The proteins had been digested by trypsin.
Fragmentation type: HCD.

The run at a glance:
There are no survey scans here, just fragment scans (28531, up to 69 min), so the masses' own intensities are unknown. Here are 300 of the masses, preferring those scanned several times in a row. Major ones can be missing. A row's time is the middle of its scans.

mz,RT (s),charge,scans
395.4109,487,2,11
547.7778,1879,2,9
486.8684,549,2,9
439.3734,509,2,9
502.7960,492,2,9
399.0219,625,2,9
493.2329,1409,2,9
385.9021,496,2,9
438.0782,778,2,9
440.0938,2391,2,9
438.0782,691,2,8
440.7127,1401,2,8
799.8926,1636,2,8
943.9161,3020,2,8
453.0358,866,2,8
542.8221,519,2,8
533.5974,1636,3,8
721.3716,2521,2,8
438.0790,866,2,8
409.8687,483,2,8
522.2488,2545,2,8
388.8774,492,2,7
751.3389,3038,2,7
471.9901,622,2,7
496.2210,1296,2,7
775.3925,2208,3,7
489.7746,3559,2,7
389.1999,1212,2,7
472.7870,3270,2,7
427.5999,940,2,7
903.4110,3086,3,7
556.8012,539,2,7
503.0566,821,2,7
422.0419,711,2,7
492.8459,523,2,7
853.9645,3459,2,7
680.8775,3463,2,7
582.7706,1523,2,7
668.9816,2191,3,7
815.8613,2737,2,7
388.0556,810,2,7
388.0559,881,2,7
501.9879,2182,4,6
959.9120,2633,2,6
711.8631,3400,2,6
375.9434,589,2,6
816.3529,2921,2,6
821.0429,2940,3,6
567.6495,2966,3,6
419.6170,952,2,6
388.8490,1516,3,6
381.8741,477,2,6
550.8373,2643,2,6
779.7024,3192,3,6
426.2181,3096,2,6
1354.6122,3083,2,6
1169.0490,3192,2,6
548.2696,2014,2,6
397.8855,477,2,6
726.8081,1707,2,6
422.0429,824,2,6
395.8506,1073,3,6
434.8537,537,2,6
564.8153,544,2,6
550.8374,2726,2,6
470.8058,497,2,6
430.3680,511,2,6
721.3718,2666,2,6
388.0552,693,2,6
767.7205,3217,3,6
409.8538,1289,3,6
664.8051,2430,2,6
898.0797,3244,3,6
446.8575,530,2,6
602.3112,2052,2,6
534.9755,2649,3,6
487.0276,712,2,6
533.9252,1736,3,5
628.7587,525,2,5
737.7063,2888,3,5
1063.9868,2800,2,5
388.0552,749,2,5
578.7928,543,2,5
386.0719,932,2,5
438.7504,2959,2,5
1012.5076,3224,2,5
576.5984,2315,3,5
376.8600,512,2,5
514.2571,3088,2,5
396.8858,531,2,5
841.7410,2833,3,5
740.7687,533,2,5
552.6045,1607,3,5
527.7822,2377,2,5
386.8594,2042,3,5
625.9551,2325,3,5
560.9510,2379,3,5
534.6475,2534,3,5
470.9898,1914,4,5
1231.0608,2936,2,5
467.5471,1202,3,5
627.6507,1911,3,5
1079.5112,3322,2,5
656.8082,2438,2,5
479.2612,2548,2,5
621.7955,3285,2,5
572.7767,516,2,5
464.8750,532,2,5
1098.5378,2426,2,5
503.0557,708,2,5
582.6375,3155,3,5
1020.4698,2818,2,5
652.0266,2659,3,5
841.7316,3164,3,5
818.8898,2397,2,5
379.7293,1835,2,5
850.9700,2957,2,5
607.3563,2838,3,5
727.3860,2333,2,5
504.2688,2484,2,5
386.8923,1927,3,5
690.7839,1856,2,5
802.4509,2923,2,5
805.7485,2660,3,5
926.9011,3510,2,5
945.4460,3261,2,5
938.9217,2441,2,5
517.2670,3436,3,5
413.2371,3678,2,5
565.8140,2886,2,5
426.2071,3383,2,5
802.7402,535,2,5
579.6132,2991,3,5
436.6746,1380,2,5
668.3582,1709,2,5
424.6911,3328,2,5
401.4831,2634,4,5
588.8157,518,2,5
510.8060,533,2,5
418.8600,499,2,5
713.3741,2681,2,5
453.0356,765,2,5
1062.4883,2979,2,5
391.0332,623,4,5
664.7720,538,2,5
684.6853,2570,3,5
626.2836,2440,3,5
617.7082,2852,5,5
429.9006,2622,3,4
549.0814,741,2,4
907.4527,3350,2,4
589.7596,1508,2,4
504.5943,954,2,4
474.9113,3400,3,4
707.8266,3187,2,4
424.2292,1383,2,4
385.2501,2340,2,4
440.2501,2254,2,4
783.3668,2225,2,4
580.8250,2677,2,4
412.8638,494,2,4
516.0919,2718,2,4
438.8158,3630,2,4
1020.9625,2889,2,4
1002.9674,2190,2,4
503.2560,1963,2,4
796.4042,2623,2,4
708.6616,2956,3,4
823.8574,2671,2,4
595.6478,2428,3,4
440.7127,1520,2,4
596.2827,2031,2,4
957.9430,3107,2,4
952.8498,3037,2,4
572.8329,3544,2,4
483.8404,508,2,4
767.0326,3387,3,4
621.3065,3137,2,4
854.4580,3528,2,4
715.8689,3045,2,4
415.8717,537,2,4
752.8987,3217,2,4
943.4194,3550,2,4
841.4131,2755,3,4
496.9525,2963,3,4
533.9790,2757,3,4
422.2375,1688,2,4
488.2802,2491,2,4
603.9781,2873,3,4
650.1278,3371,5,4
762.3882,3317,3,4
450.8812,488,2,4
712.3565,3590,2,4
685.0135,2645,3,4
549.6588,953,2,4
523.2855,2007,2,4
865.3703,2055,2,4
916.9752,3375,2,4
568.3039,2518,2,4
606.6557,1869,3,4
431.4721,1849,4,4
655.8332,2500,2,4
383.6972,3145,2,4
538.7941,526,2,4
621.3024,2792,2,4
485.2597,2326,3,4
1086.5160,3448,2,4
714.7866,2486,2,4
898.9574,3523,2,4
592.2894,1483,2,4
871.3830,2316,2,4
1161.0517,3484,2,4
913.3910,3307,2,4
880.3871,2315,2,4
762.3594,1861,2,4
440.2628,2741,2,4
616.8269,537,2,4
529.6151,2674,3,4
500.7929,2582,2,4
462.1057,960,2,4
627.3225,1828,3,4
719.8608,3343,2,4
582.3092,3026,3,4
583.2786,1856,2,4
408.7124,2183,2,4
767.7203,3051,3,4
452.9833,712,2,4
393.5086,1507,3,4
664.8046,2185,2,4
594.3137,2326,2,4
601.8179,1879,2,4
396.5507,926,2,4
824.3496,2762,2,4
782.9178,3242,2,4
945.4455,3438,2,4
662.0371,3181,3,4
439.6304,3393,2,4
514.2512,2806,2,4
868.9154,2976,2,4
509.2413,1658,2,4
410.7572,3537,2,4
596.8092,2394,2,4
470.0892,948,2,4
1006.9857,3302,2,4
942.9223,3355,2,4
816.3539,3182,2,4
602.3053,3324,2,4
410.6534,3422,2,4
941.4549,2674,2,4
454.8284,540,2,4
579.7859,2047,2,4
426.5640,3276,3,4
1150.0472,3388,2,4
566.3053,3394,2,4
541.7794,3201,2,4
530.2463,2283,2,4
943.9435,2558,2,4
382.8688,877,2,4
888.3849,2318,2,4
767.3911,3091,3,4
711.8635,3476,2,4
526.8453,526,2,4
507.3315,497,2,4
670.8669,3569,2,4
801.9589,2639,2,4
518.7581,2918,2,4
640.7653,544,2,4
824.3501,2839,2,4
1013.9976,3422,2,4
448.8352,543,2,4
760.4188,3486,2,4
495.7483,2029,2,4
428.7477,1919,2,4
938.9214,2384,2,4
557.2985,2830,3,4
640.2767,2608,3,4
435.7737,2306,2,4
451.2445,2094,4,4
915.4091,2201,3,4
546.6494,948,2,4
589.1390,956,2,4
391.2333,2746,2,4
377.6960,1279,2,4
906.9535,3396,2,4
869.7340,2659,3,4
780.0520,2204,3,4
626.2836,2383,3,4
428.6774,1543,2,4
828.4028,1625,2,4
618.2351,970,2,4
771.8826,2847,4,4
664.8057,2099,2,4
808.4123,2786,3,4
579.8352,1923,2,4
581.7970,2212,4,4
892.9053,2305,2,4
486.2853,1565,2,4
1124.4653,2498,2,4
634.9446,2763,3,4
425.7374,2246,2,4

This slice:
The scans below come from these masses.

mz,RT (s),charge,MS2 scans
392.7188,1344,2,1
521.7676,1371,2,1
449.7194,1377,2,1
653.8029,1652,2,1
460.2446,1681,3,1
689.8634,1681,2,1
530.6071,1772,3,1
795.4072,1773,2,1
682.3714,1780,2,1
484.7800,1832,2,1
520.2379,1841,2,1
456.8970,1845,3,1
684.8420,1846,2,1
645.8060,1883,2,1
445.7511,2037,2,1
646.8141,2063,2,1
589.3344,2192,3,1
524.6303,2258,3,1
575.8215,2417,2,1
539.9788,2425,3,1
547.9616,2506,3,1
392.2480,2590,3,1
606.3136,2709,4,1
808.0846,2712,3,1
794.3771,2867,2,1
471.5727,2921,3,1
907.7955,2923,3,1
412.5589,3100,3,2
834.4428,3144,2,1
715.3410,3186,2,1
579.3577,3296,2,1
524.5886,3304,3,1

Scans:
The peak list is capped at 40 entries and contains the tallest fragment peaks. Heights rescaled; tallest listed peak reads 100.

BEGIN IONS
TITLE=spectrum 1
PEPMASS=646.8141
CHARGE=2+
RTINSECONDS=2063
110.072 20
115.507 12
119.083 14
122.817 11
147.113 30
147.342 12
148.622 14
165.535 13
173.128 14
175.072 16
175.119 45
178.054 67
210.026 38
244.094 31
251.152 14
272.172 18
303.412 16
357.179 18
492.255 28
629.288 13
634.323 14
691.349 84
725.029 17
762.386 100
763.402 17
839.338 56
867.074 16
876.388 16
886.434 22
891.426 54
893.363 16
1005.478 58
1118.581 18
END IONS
Explained peaks:
- y1, 175.12
- y2, 272.17
- y4, 492.26
- y6, 634.32
- y7, 691.35
- y8, 762.39
- y9, 891.43
- y10, 1005.48
- b2, 175.07
- int. NE, 244.09
First choice: SSLNEAGAAGYPR
Match confidence: 99%

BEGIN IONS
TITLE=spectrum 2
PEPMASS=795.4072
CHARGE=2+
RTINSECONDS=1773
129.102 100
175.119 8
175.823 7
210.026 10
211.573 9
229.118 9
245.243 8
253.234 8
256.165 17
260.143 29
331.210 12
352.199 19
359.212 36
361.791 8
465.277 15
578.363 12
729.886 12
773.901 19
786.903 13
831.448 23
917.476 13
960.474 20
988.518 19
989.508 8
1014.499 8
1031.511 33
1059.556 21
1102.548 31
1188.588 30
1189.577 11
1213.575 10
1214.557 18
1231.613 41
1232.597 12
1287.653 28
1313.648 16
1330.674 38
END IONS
Explained peaks:
- y1, 175.12
- y3, 331.21
- y7, 831.45
- y8, 960.47
- y9, 1031.51
- y10, 1102.55
- y11, 1231.61
- y12, 1330.67
- y13²⁺, 729.89
- b2, 260.14
- b3, 359.21
- y9-NH3, 1014.50
- y12-NH3, 1313.65
- precursor-NH3²⁺, 786.90
- int. VE, 229.12
First choice: MKVEAAEQNTR(+0.98)GVR
Match confidence: 99%

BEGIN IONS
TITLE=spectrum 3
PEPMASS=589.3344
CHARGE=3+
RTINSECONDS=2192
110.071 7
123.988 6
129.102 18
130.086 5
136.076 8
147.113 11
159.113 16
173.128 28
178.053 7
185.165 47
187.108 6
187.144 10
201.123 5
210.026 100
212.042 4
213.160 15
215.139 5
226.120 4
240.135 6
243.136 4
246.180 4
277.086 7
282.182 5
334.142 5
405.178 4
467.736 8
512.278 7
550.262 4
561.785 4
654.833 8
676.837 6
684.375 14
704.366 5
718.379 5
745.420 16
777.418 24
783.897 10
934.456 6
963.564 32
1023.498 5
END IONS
Explained peaks:
- y1, 147.11
- y2, 246.18
- y4, 512.28
- y8, 963.56
- y11²⁺, 684.38
- y13²⁺, 777.42
- b2, 213.16
- y1-H2O, 129.10
- y1-NH3, 130.09
- y13-CH4SO²⁺, 745.42
- b3-H2O, 282.18
- a2, 185.17
- int. SVM(+15.99), 334.14
- int. M(+15.99)EK, 405.18
- Imm-H, 110.07
First choice: LVSVM(+15.99)EKPQLLHEVK
Match confidence: 90%

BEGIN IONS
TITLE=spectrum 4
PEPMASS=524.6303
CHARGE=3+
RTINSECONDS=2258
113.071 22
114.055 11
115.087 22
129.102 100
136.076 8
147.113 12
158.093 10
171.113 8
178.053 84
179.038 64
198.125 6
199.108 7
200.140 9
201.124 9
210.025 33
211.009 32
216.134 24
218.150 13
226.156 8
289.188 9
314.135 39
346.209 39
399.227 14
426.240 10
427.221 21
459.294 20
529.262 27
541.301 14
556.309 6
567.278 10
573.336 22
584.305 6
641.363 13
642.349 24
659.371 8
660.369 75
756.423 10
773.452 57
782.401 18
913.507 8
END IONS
Explained peaks:
- y1, 147.11
- y2, 218.15
- y3, 289.19
- y4, 346.21
- y5, 459.29
- y6, 573.34
- y7, 660.37
- y8, 773.45
- b2, 216.13
- b5, 529.26
- b6, 642.35
- y1-H2O, 129.10
- y2-H2O, 200.14
- y2-NH3, 201.12
- y6-NH3, 556.31
- y8-NH3, 756.42
- b2-H2O, 198.13
- b2-NH3, 199.11
- int. PTD, 314.14
- int. PTDI, 427.22
First choice: SKPTDIRLSNIGAAK isolated at M+1
Match confidence: 55%
Also possible: SKPTDIRLSN(+0.98)IGAAK, 35%
The 1 Da shift has two readings: isotope or deamidation.

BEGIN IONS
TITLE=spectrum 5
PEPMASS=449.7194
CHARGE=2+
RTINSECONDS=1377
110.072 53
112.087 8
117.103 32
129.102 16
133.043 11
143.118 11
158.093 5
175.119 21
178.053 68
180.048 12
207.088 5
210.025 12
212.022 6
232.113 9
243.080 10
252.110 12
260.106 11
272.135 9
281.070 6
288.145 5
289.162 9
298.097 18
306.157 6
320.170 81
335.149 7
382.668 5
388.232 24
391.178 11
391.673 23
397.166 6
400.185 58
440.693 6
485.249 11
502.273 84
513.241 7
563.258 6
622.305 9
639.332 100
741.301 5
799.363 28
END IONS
Explained peaks:
- y1, 175.12
- y2, 289.16
- y3, 388.23
- y4, 502.27
- y5, 639.33
- y5²⁺, 320.17
- y6, 799.36
- y6²⁺, 400.19
- b2, 260.11
- b3, 397.17
- y1-NH3, 158.09
- y2-NH3, 272.14
- y4-NH3, 485.25
- y5-NH3, 622.31
- y6-NH3²⁺, 391.67
- a2, 232.11
- int. HN, 252.11
- int. C(+57.02)H, 298.10
- Imm-H, 110.07
- Imm-R-NH3, 112.09
- Imm-C(cam), 133.04
First choice: VC(+57.02)HNVNR
Match confidence: 99%

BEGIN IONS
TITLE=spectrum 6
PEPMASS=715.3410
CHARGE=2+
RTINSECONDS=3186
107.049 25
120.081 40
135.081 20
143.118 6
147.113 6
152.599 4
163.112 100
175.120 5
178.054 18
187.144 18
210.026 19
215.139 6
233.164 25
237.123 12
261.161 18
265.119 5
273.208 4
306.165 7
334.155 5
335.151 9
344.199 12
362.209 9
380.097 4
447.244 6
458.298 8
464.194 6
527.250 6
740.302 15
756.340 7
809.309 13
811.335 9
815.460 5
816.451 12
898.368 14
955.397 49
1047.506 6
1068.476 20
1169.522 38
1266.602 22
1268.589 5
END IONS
Explained peaks:
- y1, 175.12
- y2, 335.15
- y3, 464.19
- y5, 740.30
- y6, 811.34
- y7, 898.37
- y8, 955.40
- y9, 1068.48
- y10, 1169.52
- b2, 261.16
- b3, 362.21
- b3-H2O, 344.20
- a2, 233.16
- int. LT-CO, 187.14
- int. LT, 215.14
- Imm-F, 120.08
First choice: FLTLGSAFEEC(+57.02)R
Match confidence: 99%

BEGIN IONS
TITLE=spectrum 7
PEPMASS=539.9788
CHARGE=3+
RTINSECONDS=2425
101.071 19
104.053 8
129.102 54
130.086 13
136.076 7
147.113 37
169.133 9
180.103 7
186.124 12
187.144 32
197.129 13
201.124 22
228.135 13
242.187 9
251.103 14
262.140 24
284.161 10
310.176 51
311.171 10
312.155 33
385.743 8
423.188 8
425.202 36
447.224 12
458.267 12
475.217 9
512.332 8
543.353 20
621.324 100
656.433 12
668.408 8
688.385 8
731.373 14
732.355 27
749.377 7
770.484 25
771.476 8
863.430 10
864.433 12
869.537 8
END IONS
Explained peaks:
- y1, 147.11
- y2, 310.18
- y3, 425.20
- y5, 621.32
- y5²⁺, 311.17
- y6, 749.38
- b2, 242.19
- b5, 543.35
- b6, 656.43
- b7, 770.48
- b7²⁺, 385.74
- b8, 869.54
- y1-H2O, 129.10
- y1-NH3, 130.09
- y6-H2O, 731.37
- y6-NH3, 732.36
- int. PV-CO, 169.13
- int. PV, 197.13
- int. TV, 201.12
- int. IN, 228.14
- int. PVD, 312.16
- int. PVDY, 475.22
- Imm-Q, 101.07
- Imm-Y, 136.08
First choice: LKTTVINVQPVDYK
Match confidence: 99%

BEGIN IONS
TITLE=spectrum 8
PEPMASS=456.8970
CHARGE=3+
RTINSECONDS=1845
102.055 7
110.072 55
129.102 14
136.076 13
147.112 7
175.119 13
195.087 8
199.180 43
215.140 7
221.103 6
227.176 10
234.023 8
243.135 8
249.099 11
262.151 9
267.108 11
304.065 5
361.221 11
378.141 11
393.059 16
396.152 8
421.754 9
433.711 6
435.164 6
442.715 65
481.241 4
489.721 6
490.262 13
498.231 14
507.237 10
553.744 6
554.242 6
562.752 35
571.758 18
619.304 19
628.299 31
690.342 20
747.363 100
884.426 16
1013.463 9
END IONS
Explained peaks:
- y1, 175.12
- y2, 262.15
- y3, 361.22
- y4, 490.26
- y5, 619.30
- y6, 690.34
- y7, 747.36
- y8, 884.43
- y8²⁺, 442.72
- y9, 1013.46
- y9²⁺, 507.24
- y10²⁺, 571.76
- y11²⁺, 628.30
- b2, 227.18
- y8-H2O²⁺, 433.71
- y9-H2O²⁺, 498.23
- y10-H2O²⁺, 562.75
- a2, 199.18
- int. HG, 195.09
- int. LE-CO, 215.14
- int. LE, 243.14
- int. EH-H2O, 249.10
- int. EH, 267.11
- int. EEH-H2O, 378.14
- int. EEH, 396.15
- Imm-E, 102.06
- Imm-H, 110.07
First choice: LLEEHGAEEVSR
Match confidence: 99%

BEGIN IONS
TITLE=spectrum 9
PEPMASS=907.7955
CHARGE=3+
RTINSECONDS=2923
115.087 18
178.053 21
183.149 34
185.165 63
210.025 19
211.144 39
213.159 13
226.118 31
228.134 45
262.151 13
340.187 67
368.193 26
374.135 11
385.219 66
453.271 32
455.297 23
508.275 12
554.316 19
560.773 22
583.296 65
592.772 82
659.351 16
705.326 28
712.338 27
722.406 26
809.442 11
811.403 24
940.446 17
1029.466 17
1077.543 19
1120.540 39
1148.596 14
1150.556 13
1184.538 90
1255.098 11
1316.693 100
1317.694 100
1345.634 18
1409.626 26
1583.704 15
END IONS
Explained peaks:
- y2, 262.15
- y5, 583.30
- y6, 712.34
- y7, 811.40
- y8, 940.45
- y10, 1184.54
- y10²⁺, 592.77
- y12, 1409.63
- y12²⁺, 705.33
- y14, 1583.70
- y23²⁺, 1255.10
- b2, 213.16
- y10-CH4SO, 1120.54
- y10-CH4SO²⁺, 560.77
- a2, 185.17
- int. PLE, 340.19
- int. PM(+15.99)E, 374.14
- int. IPLE, 453.27
- int. PLEIT, 554.32
First choice: VIPLEITSVSVSSPQPM(+15.99)EVEPSHSR
Match confidence: 90%

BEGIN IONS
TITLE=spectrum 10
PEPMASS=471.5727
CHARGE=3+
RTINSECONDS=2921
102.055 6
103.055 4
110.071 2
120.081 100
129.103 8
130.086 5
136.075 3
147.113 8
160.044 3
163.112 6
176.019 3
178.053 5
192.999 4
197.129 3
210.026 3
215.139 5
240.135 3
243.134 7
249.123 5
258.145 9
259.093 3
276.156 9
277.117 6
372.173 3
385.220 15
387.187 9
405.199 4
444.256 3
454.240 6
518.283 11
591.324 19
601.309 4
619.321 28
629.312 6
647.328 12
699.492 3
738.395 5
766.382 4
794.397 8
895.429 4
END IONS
Explained peaks:
- y1, 147.11
- y2, 276.16
- y3, 405.20
- y4, 518.28
- y5, 647.33
- y6, 794.40
- b3, 385.22
- b5, 619.32
- b6, 766.38
- b7, 895.43
- y1-H2O, 129.10
- y1-NH3, 130.09
- y2-H2O, 258.15
- y3-H2O, 387.19
- y5-H2O, 629.31
- b4-H2O, 454.24
- b5-H2O, 601.31
- a5, 591.32
- a6, 738.40
- int. EL-CO, 215.14
- int. EL, 243.13
- int. FE-CO, 249.12
- int. EE, 259.09
- int. FE, 277.12
- Imm-E, 102.06
- Imm-F, 120.08
First choice: RLDSFFELEEK
Match confidence: 99%

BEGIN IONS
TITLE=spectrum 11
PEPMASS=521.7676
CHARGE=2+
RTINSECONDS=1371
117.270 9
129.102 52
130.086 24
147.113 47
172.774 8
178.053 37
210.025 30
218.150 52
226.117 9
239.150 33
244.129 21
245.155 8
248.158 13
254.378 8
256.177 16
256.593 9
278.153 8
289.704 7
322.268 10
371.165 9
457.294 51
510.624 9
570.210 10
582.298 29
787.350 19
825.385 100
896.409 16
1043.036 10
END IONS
Explained peaks:
- y1, 147.11
- y2, 218.15
- y7, 787.35
- b2, 256.18
- b5, 582.30
- b7, 825.39
- b8, 896.41
- y1-H2O, 129.10
- y1-NH3, 130.09
- b2-NH3, 239.15
First choice: VRPNDQDAK
Match confidence: 99%

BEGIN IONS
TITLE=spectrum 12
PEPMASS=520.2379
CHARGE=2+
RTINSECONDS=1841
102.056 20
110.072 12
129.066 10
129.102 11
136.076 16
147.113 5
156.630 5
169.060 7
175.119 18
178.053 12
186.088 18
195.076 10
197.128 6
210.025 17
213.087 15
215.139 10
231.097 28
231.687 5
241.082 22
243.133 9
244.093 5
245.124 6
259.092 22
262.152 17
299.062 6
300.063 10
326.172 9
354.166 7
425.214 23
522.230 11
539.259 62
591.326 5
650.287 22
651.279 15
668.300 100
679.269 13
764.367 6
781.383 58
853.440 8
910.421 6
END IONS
Explained peaks:
- y1, 175.12
- y2, 262.15
- y3, 425.21
- y4, 539.26
- y5, 668.30
- y6, 781.38
- y7, 910.42
- b2, 259.09
- y2-NH3, 245.12
- y4-NH3, 522.23
- y5-H2O, 650.29
- y5-NH3, 651.28
- y6-NH3, 764.37
- b2-H2O, 241.08
- b3-H2O, 354.17
- a1, 102.06
- a2, 231.10
- int. EI-CO, 215.14
- int. EI, 243.13
- int. EN, 244.09
- Imm-Y, 136.08
First choice: EEIENYSR
Match confidence: 99%

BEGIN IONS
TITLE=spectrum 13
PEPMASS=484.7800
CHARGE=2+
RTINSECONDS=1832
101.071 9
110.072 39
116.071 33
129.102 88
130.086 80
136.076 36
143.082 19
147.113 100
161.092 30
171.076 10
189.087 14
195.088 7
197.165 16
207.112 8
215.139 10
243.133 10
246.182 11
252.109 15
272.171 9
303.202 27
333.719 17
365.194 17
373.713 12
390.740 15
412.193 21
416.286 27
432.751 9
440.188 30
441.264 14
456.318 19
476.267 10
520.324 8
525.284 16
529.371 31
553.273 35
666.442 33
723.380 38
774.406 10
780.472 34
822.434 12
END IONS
Explained peaks:
- y1, 147.11
- y2, 246.18
- y3, 303.20
- y4, 416.29
- y5, 529.37
- y6²⁺, 333.72
- y7, 780.47
- y7²⁺, 390.74
- y8²⁺, 441.26
- b2, 189.09
- b4, 440.19
- b5, 553.27
- b7, 723.38
- y1-H2O, 129.10
- y1-NH3, 130.09
- y8-NH3²⁺, 432.75
- b2-H2O, 171.08
- a2, 161.09
- a4, 412.19
- precursor-NH3²⁺, 476.27
- int. NH, 252.11
- int. NHL, 365.19
- Imm-H, 110.07
First choice: STNHLLGVK
Match confidence: 99%

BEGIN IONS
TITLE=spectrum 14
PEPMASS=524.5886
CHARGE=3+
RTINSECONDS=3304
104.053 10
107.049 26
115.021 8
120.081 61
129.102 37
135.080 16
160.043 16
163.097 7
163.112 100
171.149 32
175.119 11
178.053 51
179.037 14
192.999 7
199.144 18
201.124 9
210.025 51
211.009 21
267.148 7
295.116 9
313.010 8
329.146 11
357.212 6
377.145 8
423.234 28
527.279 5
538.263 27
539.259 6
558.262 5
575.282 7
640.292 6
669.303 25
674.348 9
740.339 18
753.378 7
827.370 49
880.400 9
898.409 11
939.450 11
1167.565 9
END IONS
Explained peaks:
- y1, 175.12
- y3, 423.23
- y4, 538.26
- y5, 669.30
- y6, 740.34
- y7, 827.37
- y8, 898.41
- b2, 199.14
- b5, 527.28
- b6, 674.35
- y8-H2O, 880.40
- a2, 171.15
- int. VDN, 329.15
- int. DNF, 377.15
- Imm-M, 104.05
- Imm-F, 120.08
First choice: VVVDNFASAMDFTR
Match confidence: 99%

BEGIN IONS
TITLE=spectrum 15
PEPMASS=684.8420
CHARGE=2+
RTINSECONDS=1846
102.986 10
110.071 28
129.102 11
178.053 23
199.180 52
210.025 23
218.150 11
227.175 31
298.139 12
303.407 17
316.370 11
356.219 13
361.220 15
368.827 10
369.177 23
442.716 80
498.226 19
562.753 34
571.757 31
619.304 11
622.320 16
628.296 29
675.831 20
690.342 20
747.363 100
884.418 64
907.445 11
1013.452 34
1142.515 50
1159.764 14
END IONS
The same neutral mass as scan 8, in a different charge state and at about the same time. Recurring here: that scan's y5, y6, y7, y8, y8²⁺, y9, y10²⁺ and y11²⁺.
Explained peaks:
- y3, 361.22
- y5, 619.30
- y6, 690.34
- y7, 747.36
- y8, 884.42
- y8²⁺, 442.72
- y9, 1013.45
- y10, 1142.52
- y10²⁺, 571.76
- y11²⁺, 628.30
- b2, 227.18
- b3, 356.22
- b5, 622.32
- y9-H2O²⁺, 498.23
- y10-H2O²⁺, 562.75
- a2, 199.18
- precursor-H2O²⁺, 675.83
- Imm-H, 110.07
First choice: LLEEHGAEEVSR
Match confidence: 99%

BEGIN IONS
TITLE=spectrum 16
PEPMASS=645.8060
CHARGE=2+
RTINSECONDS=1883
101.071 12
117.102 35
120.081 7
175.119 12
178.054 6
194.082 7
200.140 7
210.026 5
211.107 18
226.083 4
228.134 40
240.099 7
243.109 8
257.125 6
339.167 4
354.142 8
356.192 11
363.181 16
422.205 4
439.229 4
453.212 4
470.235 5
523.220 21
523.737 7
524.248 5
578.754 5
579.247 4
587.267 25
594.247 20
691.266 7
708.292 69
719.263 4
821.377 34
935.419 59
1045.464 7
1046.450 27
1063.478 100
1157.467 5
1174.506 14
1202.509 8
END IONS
Explained peaks:
- y1, 175.12
- y3, 363.18
- y5, 594.25
- y6, 708.29
- y7, 821.38
- y8, 935.42
- y9, 1063.48
- b2, 228.13
- b3, 356.19
- b4, 470.24
- y6-NH3, 691.27
- y9-NH3, 1046.45
- y10-NH3, 1174.51
- b2-NH3, 211.11
- b3-NH3, 339.17
- b4-NH3, 453.21
- a2, 200.14
- int. QN, 243.11
- int. QQ, 257.13
- Imm-Q, 101.07
First choice: VQQNINAC(+57.02)GMR
Match confidence: 99%

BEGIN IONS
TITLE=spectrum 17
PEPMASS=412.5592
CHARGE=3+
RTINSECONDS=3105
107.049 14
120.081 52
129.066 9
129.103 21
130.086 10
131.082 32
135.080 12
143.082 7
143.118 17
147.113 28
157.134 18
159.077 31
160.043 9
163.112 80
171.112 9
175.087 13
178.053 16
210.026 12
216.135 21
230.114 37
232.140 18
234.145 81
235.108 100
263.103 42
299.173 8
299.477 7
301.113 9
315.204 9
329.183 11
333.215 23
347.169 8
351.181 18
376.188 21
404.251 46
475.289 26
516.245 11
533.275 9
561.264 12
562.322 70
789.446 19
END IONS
Explained peaks:
- y1, 147.11
- y2, 234.15
- y3, 333.22
- y4, 404.25
- y5, 475.29
- y6, 562.32
- y9, 789.45
- b2, 263.10
- b3, 376.19
- b6, 561.26
- y1-H2O, 129.10
- y1-NH3, 130.09
- y2-H2O, 216.14
- y3-H2O, 315.20
- a2, 235.11
- a6, 533.28
- int. AG, 129.07
- int. SA-CO, 131.08
- int. AA, 143.08
- int. GI-CO, 143.12
- int. SA, 159.08
- int. GI, 171.11
- int. SAA, 230.11
- int. LAGG, 299.17
- int. GISA, 329.18
- Imm-F, 120.08
First choice: DFLAGGISAAVSK
Match confidence: 99%

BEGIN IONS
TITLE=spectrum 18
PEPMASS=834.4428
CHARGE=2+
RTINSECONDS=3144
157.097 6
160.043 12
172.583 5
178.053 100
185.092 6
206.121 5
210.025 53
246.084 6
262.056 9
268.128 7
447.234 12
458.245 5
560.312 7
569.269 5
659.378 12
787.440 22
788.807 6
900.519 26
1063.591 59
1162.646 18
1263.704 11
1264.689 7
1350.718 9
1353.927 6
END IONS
Explained peaks:
- y5, 447.23
- y6, 560.31
- y7, 659.38
- y8, 787.44
- y9, 900.52
- y10, 1063.59
- y11, 1162.65
- y12, 1263.70
- y13, 1350.72
- int. PS-CO, 157.10
- int. PS, 185.09
First choice: YGPSTVYLQVIGSGAR
Match confidence: 99%

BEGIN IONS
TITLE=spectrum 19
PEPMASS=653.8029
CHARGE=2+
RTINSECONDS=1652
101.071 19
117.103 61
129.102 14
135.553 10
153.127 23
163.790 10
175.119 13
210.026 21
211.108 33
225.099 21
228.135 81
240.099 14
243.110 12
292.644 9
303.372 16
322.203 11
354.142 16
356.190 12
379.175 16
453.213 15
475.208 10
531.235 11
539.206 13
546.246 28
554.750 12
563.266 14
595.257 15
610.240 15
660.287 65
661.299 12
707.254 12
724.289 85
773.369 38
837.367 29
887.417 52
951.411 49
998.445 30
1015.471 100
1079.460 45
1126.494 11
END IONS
Relative to scan 16, this peptide measures about 15.99 Da heavier. Shared peaks include that scan's b2, b3 and y1. Shifted by that mass: scan 16's y3 to 379.18, y5 to 610.24, y6 to 724.29, y7 to 837.37, y8 to 951.41.
Explained peaks:
- y1, 175.12
- y3, 379.18
- y4, 539.21
- y5, 610.24
- y6, 724.29
- y7, 837.37
- y8, 951.41
- y9, 1079.46
- b2, 228.14
- b3, 356.19
- y4-CH4SO, 475.21
- y5-CH4SO, 546.25
- y6-CH4SO, 660.29
- y6-NH3, 707.25
- y7-CH4SO, 773.37
- y8-CH4SO, 887.42
- y9-CH4SO, 1015.47
- b2-NH3, 211.11
- b4-NH3, 453.21
- Imm-Q, 101.07
First choice: VQQNINAC(+57.02)GM(+15.99)R
Match confidence: 99%

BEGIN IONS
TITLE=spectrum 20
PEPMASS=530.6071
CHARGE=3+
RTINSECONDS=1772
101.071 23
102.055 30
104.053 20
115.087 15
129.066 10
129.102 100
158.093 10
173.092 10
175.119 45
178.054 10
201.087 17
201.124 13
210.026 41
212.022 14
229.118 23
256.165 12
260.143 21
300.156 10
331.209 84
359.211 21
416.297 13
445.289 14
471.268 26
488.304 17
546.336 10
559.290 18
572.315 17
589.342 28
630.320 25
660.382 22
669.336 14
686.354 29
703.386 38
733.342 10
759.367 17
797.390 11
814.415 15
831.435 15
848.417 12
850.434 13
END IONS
Same neutral mass as scan 2, at another charge and at about the same time. Shared peaks include that scan's b2, b3, y1, y3 and y7.
Explained peaks:
- y1, 175.12
- y3, 331.21
- y5, 589.34
- y6, 703.39
- y7, 831.44
- b2, 260.14
- b3, 359.21
- b5, 559.29
- b7, 759.37
- y1-NH3, 158.09
- y4-NH3, 471.27
- y5-NH3, 572.32
- y6-NH3, 686.35
- y7-NH3, 814.42
- int. EA-CO, 173.09
- int. EA, 201.09
- int. VE-CO, 201.12
- int. VE, 229.12
- int. VEA, 300.16
- Imm-Q, 101.07
- Imm-E, 102.06
- Imm-M, 104.05
First choice: MKVEAAEQNTR(+0.98)GVR
Match confidence: 90%

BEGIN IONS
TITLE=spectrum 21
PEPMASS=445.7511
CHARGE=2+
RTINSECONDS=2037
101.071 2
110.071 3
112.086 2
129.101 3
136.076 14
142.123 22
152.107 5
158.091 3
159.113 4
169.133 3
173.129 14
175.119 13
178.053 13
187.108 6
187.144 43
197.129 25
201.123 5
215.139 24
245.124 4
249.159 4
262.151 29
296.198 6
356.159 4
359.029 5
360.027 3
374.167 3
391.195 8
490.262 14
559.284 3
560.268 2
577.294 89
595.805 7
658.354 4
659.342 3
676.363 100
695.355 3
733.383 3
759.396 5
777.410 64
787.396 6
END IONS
Explained peaks:
- y1, 175.12
- y2, 262.15
- y3, 391.20
- y4, 490.26
- y5, 577.29
- y6, 676.36
- y7, 777.41
- b2, 215.14
- y1-NH3, 158.09
- y2-NH3, 245.12
- y3-NH3, 374.17
- y5-H2O, 559.28
- y5-NH3, 560.27
- y6-H2O, 658.35
- y6-NH3, 659.34
- y7-H2O, 759.40
- b2-H2O, 197.13
- b3-H2O, 296.20
- a2, 187.14
- int. VS-CO, 159.11
- int. TV-CO, 173.13
- int. VS, 187.11
- int. TV, 201.12
- Imm-R-NH3, 112.09
First choice: ITVSVESR
Match confidence: 99%

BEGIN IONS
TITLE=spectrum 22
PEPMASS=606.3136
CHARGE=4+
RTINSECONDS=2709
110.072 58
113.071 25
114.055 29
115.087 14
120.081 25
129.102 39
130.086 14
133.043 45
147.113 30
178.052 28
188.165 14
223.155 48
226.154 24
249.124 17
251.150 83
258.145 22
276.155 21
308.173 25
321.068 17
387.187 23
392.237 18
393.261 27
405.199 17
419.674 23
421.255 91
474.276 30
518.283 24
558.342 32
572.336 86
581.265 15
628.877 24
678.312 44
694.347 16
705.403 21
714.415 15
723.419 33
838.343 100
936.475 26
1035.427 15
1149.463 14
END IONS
Explained peaks:
- y1, 147.11
- y2, 276.16
- y3, 405.20
- y4, 518.28
- y5, 678.31
- y6, 838.34
- y6²⁺, 419.67
- b2, 251.15
- b3, 308.17
- b4, 421.26
- b9²⁺, 474.28
- b11²⁺, 572.34
- b12²⁺, 628.88
- y1-H2O, 129.10
- y1-NH3, 130.09
- y2-H2O, 258.15
- y3-H2O, 387.19
- y9-NH3, 1149.46
- a2, 223.16
- a4, 393.26
- int. PK, 226.15
- int. C(+57.02)C(+57.02), 321.07
- Imm-H, 110.07
- Imm-F, 120.08
- Imm-C(cam), 133.04
First choice: HLGIPKPFGPVIN(+0.98)GRC(+57.02)C(+57.02)LEEK
Match confidence: 90%

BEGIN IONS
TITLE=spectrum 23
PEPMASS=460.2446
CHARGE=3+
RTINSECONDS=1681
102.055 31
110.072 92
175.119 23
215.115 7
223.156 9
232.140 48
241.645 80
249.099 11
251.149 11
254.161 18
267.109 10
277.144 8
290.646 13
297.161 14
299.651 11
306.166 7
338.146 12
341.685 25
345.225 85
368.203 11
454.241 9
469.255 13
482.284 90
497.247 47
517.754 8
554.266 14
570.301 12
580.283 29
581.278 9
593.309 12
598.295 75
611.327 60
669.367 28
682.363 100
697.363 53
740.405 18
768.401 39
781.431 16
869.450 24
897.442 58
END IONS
Explained peaks:
- y1, 175.12
- y2, 232.14
- y3, 345.23
- y4, 482.28
- y4²⁺, 241.65
- y5, 611.33
- y5²⁺, 306.17
- y6, 682.36
- y6²⁺, 341.69
- y7, 781.43
- b2, 254.16
- b3, 368.20
- b4, 497.25
- b5, 598.30
- b5²⁺, 299.65
- b6, 697.36
- b7, 768.40
- b8, 897.44
- b9²⁺, 517.75
- y2-NH3, 215.12
- y5-H2O, 593.31
- y5-H2O²⁺, 297.16
- b5-H2O, 580.28
- b5-H2O²⁺, 290.65
- a4, 469.26
- a5, 570.30
- a6, 669.37
- a7, 740.41
- a8, 869.45
- precursor-H2O³⁺, 454.24
- int. HI-CO, 223.16
- int. EH-H2O, 249.10
- int. HI, 251.15
- int. EH, 267.11
- int. AEH, 338.15
- Imm-E, 102.06
- Imm-H, 110.07
First choice: RPNETVAEHIGR
Match confidence: 99%

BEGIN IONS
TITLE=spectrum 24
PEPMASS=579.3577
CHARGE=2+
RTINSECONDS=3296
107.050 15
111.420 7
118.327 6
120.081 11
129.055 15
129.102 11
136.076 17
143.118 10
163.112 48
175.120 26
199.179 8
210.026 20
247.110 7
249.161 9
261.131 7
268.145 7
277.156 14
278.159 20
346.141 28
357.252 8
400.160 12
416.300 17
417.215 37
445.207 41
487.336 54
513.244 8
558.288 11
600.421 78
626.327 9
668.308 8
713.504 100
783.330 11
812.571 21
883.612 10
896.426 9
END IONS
Explained peaks:
- y1, 175.12
- y3, 416.30
- y4, 487.34
- y5, 600.42
- y6, 713.50
- y6²⁺, 357.25
- y7, 812.57
- y8, 883.61
- b3, 346.14
- b4, 445.21
- b5, 558.29
- a2, 247.11
- a4, 417.22
- Imm-Y, 136.08
First choice: (-17.03)-QYAVLIALKR
Match confidence: 99%

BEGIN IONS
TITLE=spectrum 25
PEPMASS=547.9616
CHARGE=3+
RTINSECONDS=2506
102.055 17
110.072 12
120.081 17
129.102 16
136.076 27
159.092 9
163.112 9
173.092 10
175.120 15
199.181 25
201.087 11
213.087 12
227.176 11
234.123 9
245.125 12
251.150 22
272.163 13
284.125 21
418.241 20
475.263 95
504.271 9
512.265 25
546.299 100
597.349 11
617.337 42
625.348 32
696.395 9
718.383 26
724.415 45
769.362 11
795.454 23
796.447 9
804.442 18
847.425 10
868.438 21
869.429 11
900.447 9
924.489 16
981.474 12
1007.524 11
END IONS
Explained peaks:
- y1, 175.12
- y4, 418.24
- y5, 475.26
- y6, 546.30
- y7, 617.34
- y8, 718.38
- y9, 847.43
- b2, 251.15
- b4, 512.27
- b5, 625.35
- b6, 724.42
- b7, 795.45
- b8, 924.49
- y2-NH3, 245.13
- y10-H2O, 900.45
- b9-H2O, 1007.52
- b9-H2O²⁺, 504.27
- a5, 597.35
- int. TA, 173.09
- int. AE, 201.09
- Imm-E, 102.06
- Imm-H, 110.07
- Imm-F, 120.08
First choice: LHNFLVAETAAGGVSR
Match confidence: 99%

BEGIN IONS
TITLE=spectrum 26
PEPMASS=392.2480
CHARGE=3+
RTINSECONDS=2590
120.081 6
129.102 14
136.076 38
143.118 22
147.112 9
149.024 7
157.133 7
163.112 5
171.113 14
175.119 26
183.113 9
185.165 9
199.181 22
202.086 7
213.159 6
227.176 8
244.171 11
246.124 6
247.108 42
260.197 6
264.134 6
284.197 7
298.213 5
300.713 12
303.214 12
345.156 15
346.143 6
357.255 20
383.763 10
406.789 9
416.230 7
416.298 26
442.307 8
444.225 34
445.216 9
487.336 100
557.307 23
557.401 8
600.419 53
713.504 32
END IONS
Relative to scan 24, the neutral mass is about 17.02 Da heavier. Shared peaks include that scan's y1, y3, y4, y5, y6 and y6²⁺.
Explained peaks:
- y1, 175.12
- y2, 303.21
- y3, 416.30
- y4, 487.34
- y4²⁺, 244.17
- y5, 600.42
- y5²⁺, 300.71
- y6, 713.50
- y6²⁺, 357.26
- y7²⁺, 406.79
- y8²⁺, 442.31
- b3-H2O, 345.16
- b3-NH3, 346.14
- b4-H2O, 444.23
- b5-H2O, 557.31
- a2, 264.13
- int. AV-CO, 143.12
- int. AV, 171.11
- int. VL-CO, 185.17
- int. LI-CO, 199.18
- int. VL, 213.16
- int. LI, 227.18
- int. AVL, 284.20
- int. LIA, 298.21
- Imm-Y, 136.08
First choice: QYAVLIALKR
Match confidence: 99%

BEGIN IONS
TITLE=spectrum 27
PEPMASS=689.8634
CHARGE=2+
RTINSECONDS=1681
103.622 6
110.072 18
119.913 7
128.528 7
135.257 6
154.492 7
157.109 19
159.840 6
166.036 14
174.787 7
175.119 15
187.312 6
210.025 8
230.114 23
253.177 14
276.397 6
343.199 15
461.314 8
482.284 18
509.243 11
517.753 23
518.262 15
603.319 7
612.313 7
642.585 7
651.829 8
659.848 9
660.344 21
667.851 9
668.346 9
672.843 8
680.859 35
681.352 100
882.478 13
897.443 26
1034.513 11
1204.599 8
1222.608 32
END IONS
The same neutral mass as scan 23, at another charge and at about the same time. Recurring here: that scan's b8, b9²⁺, y1 and y4.
Explained peaks:
- y1, 175.12
- y4, 482.28
- y8, 882.48
- y11, 1222.61
- b8, 897.44
- b9, 1034.51
- b9²⁺, 517.75
- b11, 1204.60
- y1-H2O, 157.11
- b9-NH3²⁺, 509.24
- precursor-H2O²⁺, 680.86
- precursor-NH3²⁺, 681.35
- Imm-H, 110.07
First choice: RPNETVAEHIGR
Match confidence: 90%

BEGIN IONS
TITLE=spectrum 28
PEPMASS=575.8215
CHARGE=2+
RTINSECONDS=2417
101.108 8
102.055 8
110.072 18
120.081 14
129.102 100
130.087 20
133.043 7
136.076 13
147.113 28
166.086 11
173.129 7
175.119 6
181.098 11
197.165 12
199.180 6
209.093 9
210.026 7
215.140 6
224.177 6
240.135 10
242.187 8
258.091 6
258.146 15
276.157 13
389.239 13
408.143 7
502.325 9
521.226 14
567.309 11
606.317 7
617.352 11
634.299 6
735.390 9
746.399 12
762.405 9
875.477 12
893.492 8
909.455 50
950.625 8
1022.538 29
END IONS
Explained peaks:
- y1, 147.11
- y2, 276.16
- y3, 389.24
- y4, 502.33
- y5, 617.35
- y6, 746.40
- y7, 909.46
- y8, 1022.54
- b2, 242.19
- b6, 762.41
- b7, 875.48
- y1-H2O, 129.10
- y1-NH3, 130.09
- y2-H2O, 258.15
- b2-H2O, 224.18
- a1, 101.11
- precursor-NH3²⁺, 567.31
- int. YED, 408.14
- int. LYED, 521.23
- Imm-E, 102.06
- Imm-Y, 136.08
First choice: KLYEDLLEK
Match confidence: 99%

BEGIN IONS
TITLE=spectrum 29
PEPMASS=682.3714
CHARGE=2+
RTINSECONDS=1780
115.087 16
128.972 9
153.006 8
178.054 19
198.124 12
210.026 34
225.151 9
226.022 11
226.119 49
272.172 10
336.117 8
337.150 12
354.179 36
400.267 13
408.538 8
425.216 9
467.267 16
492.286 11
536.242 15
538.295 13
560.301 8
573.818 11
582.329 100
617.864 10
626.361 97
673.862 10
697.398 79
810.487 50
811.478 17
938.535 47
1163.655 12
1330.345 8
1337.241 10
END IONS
Explained peaks:
- y2, 272.17
- y3, 400.27
- y5, 626.36
- y6, 697.40
- y7, 810.49
- y8, 938.54
- y10, 1163.66
- y10²⁺, 582.33
- y10-NH3²⁺, 573.82
- b5-H2O, 536.24
- precursor-NH3²⁺, 673.86
- int. PQ-CO, 198.12
- int. PQ, 226.12
- int. PQQ, 354.18
- int. APQQ, 425.22
- int. PQQLA, 538.30
First choice: EAPQQLAPEKPR
Match confidence: 99%

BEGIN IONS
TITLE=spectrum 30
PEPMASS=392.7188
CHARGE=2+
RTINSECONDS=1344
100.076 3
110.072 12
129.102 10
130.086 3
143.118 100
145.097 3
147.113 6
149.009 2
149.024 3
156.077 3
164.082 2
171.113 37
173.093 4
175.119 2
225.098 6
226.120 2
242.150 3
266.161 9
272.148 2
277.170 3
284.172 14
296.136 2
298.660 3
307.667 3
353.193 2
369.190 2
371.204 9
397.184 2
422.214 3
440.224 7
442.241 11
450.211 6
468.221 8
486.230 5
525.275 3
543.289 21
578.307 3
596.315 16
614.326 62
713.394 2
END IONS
Explained peaks:
- y1, 147.11
- y2, 284.17
- y3, 371.20
- y4, 442.24
- y5, 543.29
- y5²⁺, 272.15
- y6, 614.33
- y6²⁺, 307.67
- y7, 713.39
- b2, 171.11
- b3, 242.15
- y1-H2O, 129.10
- y1-NH3, 130.09
- y2-H2O, 266.16
- y3-H2O, 353.19
- y5-H2O, 525.28
- y6-H2O, 596.32
- y6-H2O²⁺, 298.66
- a2, 143.12
- int. AT-CO, 145.10
- int. AT, 173.09
- int. SH, 225.10
- int. ASH, 296.14
- int. TASH, 397.18
- Imm-H, 110.07
First choice: AVATASHK
Match confidence: 99%

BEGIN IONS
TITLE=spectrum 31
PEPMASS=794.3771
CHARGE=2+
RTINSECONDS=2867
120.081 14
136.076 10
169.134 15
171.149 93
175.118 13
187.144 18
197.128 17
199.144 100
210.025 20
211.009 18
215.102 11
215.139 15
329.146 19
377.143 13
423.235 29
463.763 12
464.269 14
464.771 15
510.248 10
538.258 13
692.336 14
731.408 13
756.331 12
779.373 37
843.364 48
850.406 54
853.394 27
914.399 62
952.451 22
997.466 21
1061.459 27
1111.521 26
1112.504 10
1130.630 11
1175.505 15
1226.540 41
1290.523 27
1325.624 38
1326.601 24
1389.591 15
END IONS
Compared with scan 14, this peptide measures about 16.00 Da heavier. Recurring here: that scan's b2, y1, y3 and y4. Shifted by that mass: scan 14's y6 to 756.33, y7 to 843.36, y8 to 914.40.
Explained peaks:
- y1, 175.12
- y3, 423.24
- y4, 538.26
- y6, 756.33
- y7, 843.36
- y8, 914.40
- y9, 1061.46
- y10, 1175.51
- y11, 1290.52
- y12, 1389.59
- b2, 199.14
- y6-CH4SO, 692.34
- y8-CH4SO, 850.41
- y9-CH4SO, 997.47
- y11-CH4SO, 1226.54
- b5-NH3, 510.25
- a2, 171.15
- int. VD, 215.10
- int. VDN, 329.15
- int. DNF, 377.14
- Imm-F, 120.08
First choice: VVVDNFASAM(+15.99)DFTR
Match confidence: 99%

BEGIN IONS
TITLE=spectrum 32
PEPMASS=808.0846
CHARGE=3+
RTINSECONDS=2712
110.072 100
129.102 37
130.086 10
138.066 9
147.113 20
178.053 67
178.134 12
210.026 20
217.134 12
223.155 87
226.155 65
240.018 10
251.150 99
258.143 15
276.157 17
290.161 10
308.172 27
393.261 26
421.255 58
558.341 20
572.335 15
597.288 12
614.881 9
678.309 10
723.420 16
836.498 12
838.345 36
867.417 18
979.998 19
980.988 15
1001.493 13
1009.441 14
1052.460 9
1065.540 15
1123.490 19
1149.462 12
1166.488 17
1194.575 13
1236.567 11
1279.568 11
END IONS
Same neutral mass as scan 22, at another charge and at about the same time. A modification may sit on another residue here, which would move the fragments between the two sites. Shared peaks include that scan's b2, b3, b4, b11²⁺, y1, y2, y5 and y6.
Explained peaks:
- y1, 147.11
- y2, 276.16
- y5, 678.31
- y6, 838.35
- y8, 1052.46
- y9, 1166.49
- y10, 1279.57
- y17²⁺, 1001.49
- b2, 251.15
- b3, 308.17
- b4, 421.26
- b11²⁺, 572.34
- y1-H2O, 129.10
- y1-NH3, 130.09
- y2-H2O, 258.14
- y9-NH3, 1149.46
- b3-H2O, 290.16
- b19-NH3²⁺, 1065.54
- a2, 223.16
- a4, 393.26
- int. PK, 226.16
- Imm-H, 110.07
First choice: HLGIPKPFGPVINGR(+0.98)C(+57.02)C(+57.02)LEEK
Match confidence: 90%

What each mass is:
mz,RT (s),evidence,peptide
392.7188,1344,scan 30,AVATASHK
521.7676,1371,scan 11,VRPNDQDAK
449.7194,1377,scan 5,VC(+57.02)HNVNR
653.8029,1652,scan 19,VQQNINAC(+57.02)GM(+15.99)R
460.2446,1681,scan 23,RPNETVAEHIGR
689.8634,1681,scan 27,RPNETVAEHIGR
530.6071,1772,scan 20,MKVEAAEQNTR(+0.98)GVR
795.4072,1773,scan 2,MKVEAAEQNTR(+0.98)GVR
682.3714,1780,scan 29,EAPQQLAPEKPR
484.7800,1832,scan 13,STNHLLGVK
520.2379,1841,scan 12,EEIENYSR
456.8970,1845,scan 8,LLEEHGAEEVSR
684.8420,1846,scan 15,LLEEHGAEEVSR
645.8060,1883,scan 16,VQQNINAC(+57.02)GMR
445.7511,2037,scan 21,ITVSVESR
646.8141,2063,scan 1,SSLNEAGAAGYPR
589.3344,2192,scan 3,LVSVM(+15.99)EKPQLLHEVK
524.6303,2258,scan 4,SKPTDIRLSNIGAAK isolated at M+1 (uncertain)
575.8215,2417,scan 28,KLYEDLLEK
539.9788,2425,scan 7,LKTTVINVQPVDYK
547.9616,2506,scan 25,LHNFLVAETAAGGVSR
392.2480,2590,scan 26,QYAVLIALKR
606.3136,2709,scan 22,HLGIPKPFGPVIN(+0.98)GRC(+57.02)C(+57.02)LEEK
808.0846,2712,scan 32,HLGIPKPFGPVINGR(+0.98)C(+57.02)C(+57.02)LEEK
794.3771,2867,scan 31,VVVDNFASAM(+15.99)DFTR
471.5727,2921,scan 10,RLDSFFELEEK
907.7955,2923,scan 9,VIPLEITSVSVSSPQPM(+15.99)EVEPSHSR
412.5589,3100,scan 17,DFLAGGISAAVSK
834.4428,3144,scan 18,YGPSTVYLQVIGSGAR
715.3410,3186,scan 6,FLTLGSAFEEC(+57.02)R
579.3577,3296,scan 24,(-17.03)-QYAVLIALKR
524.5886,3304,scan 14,VVVDNFASAMDFTR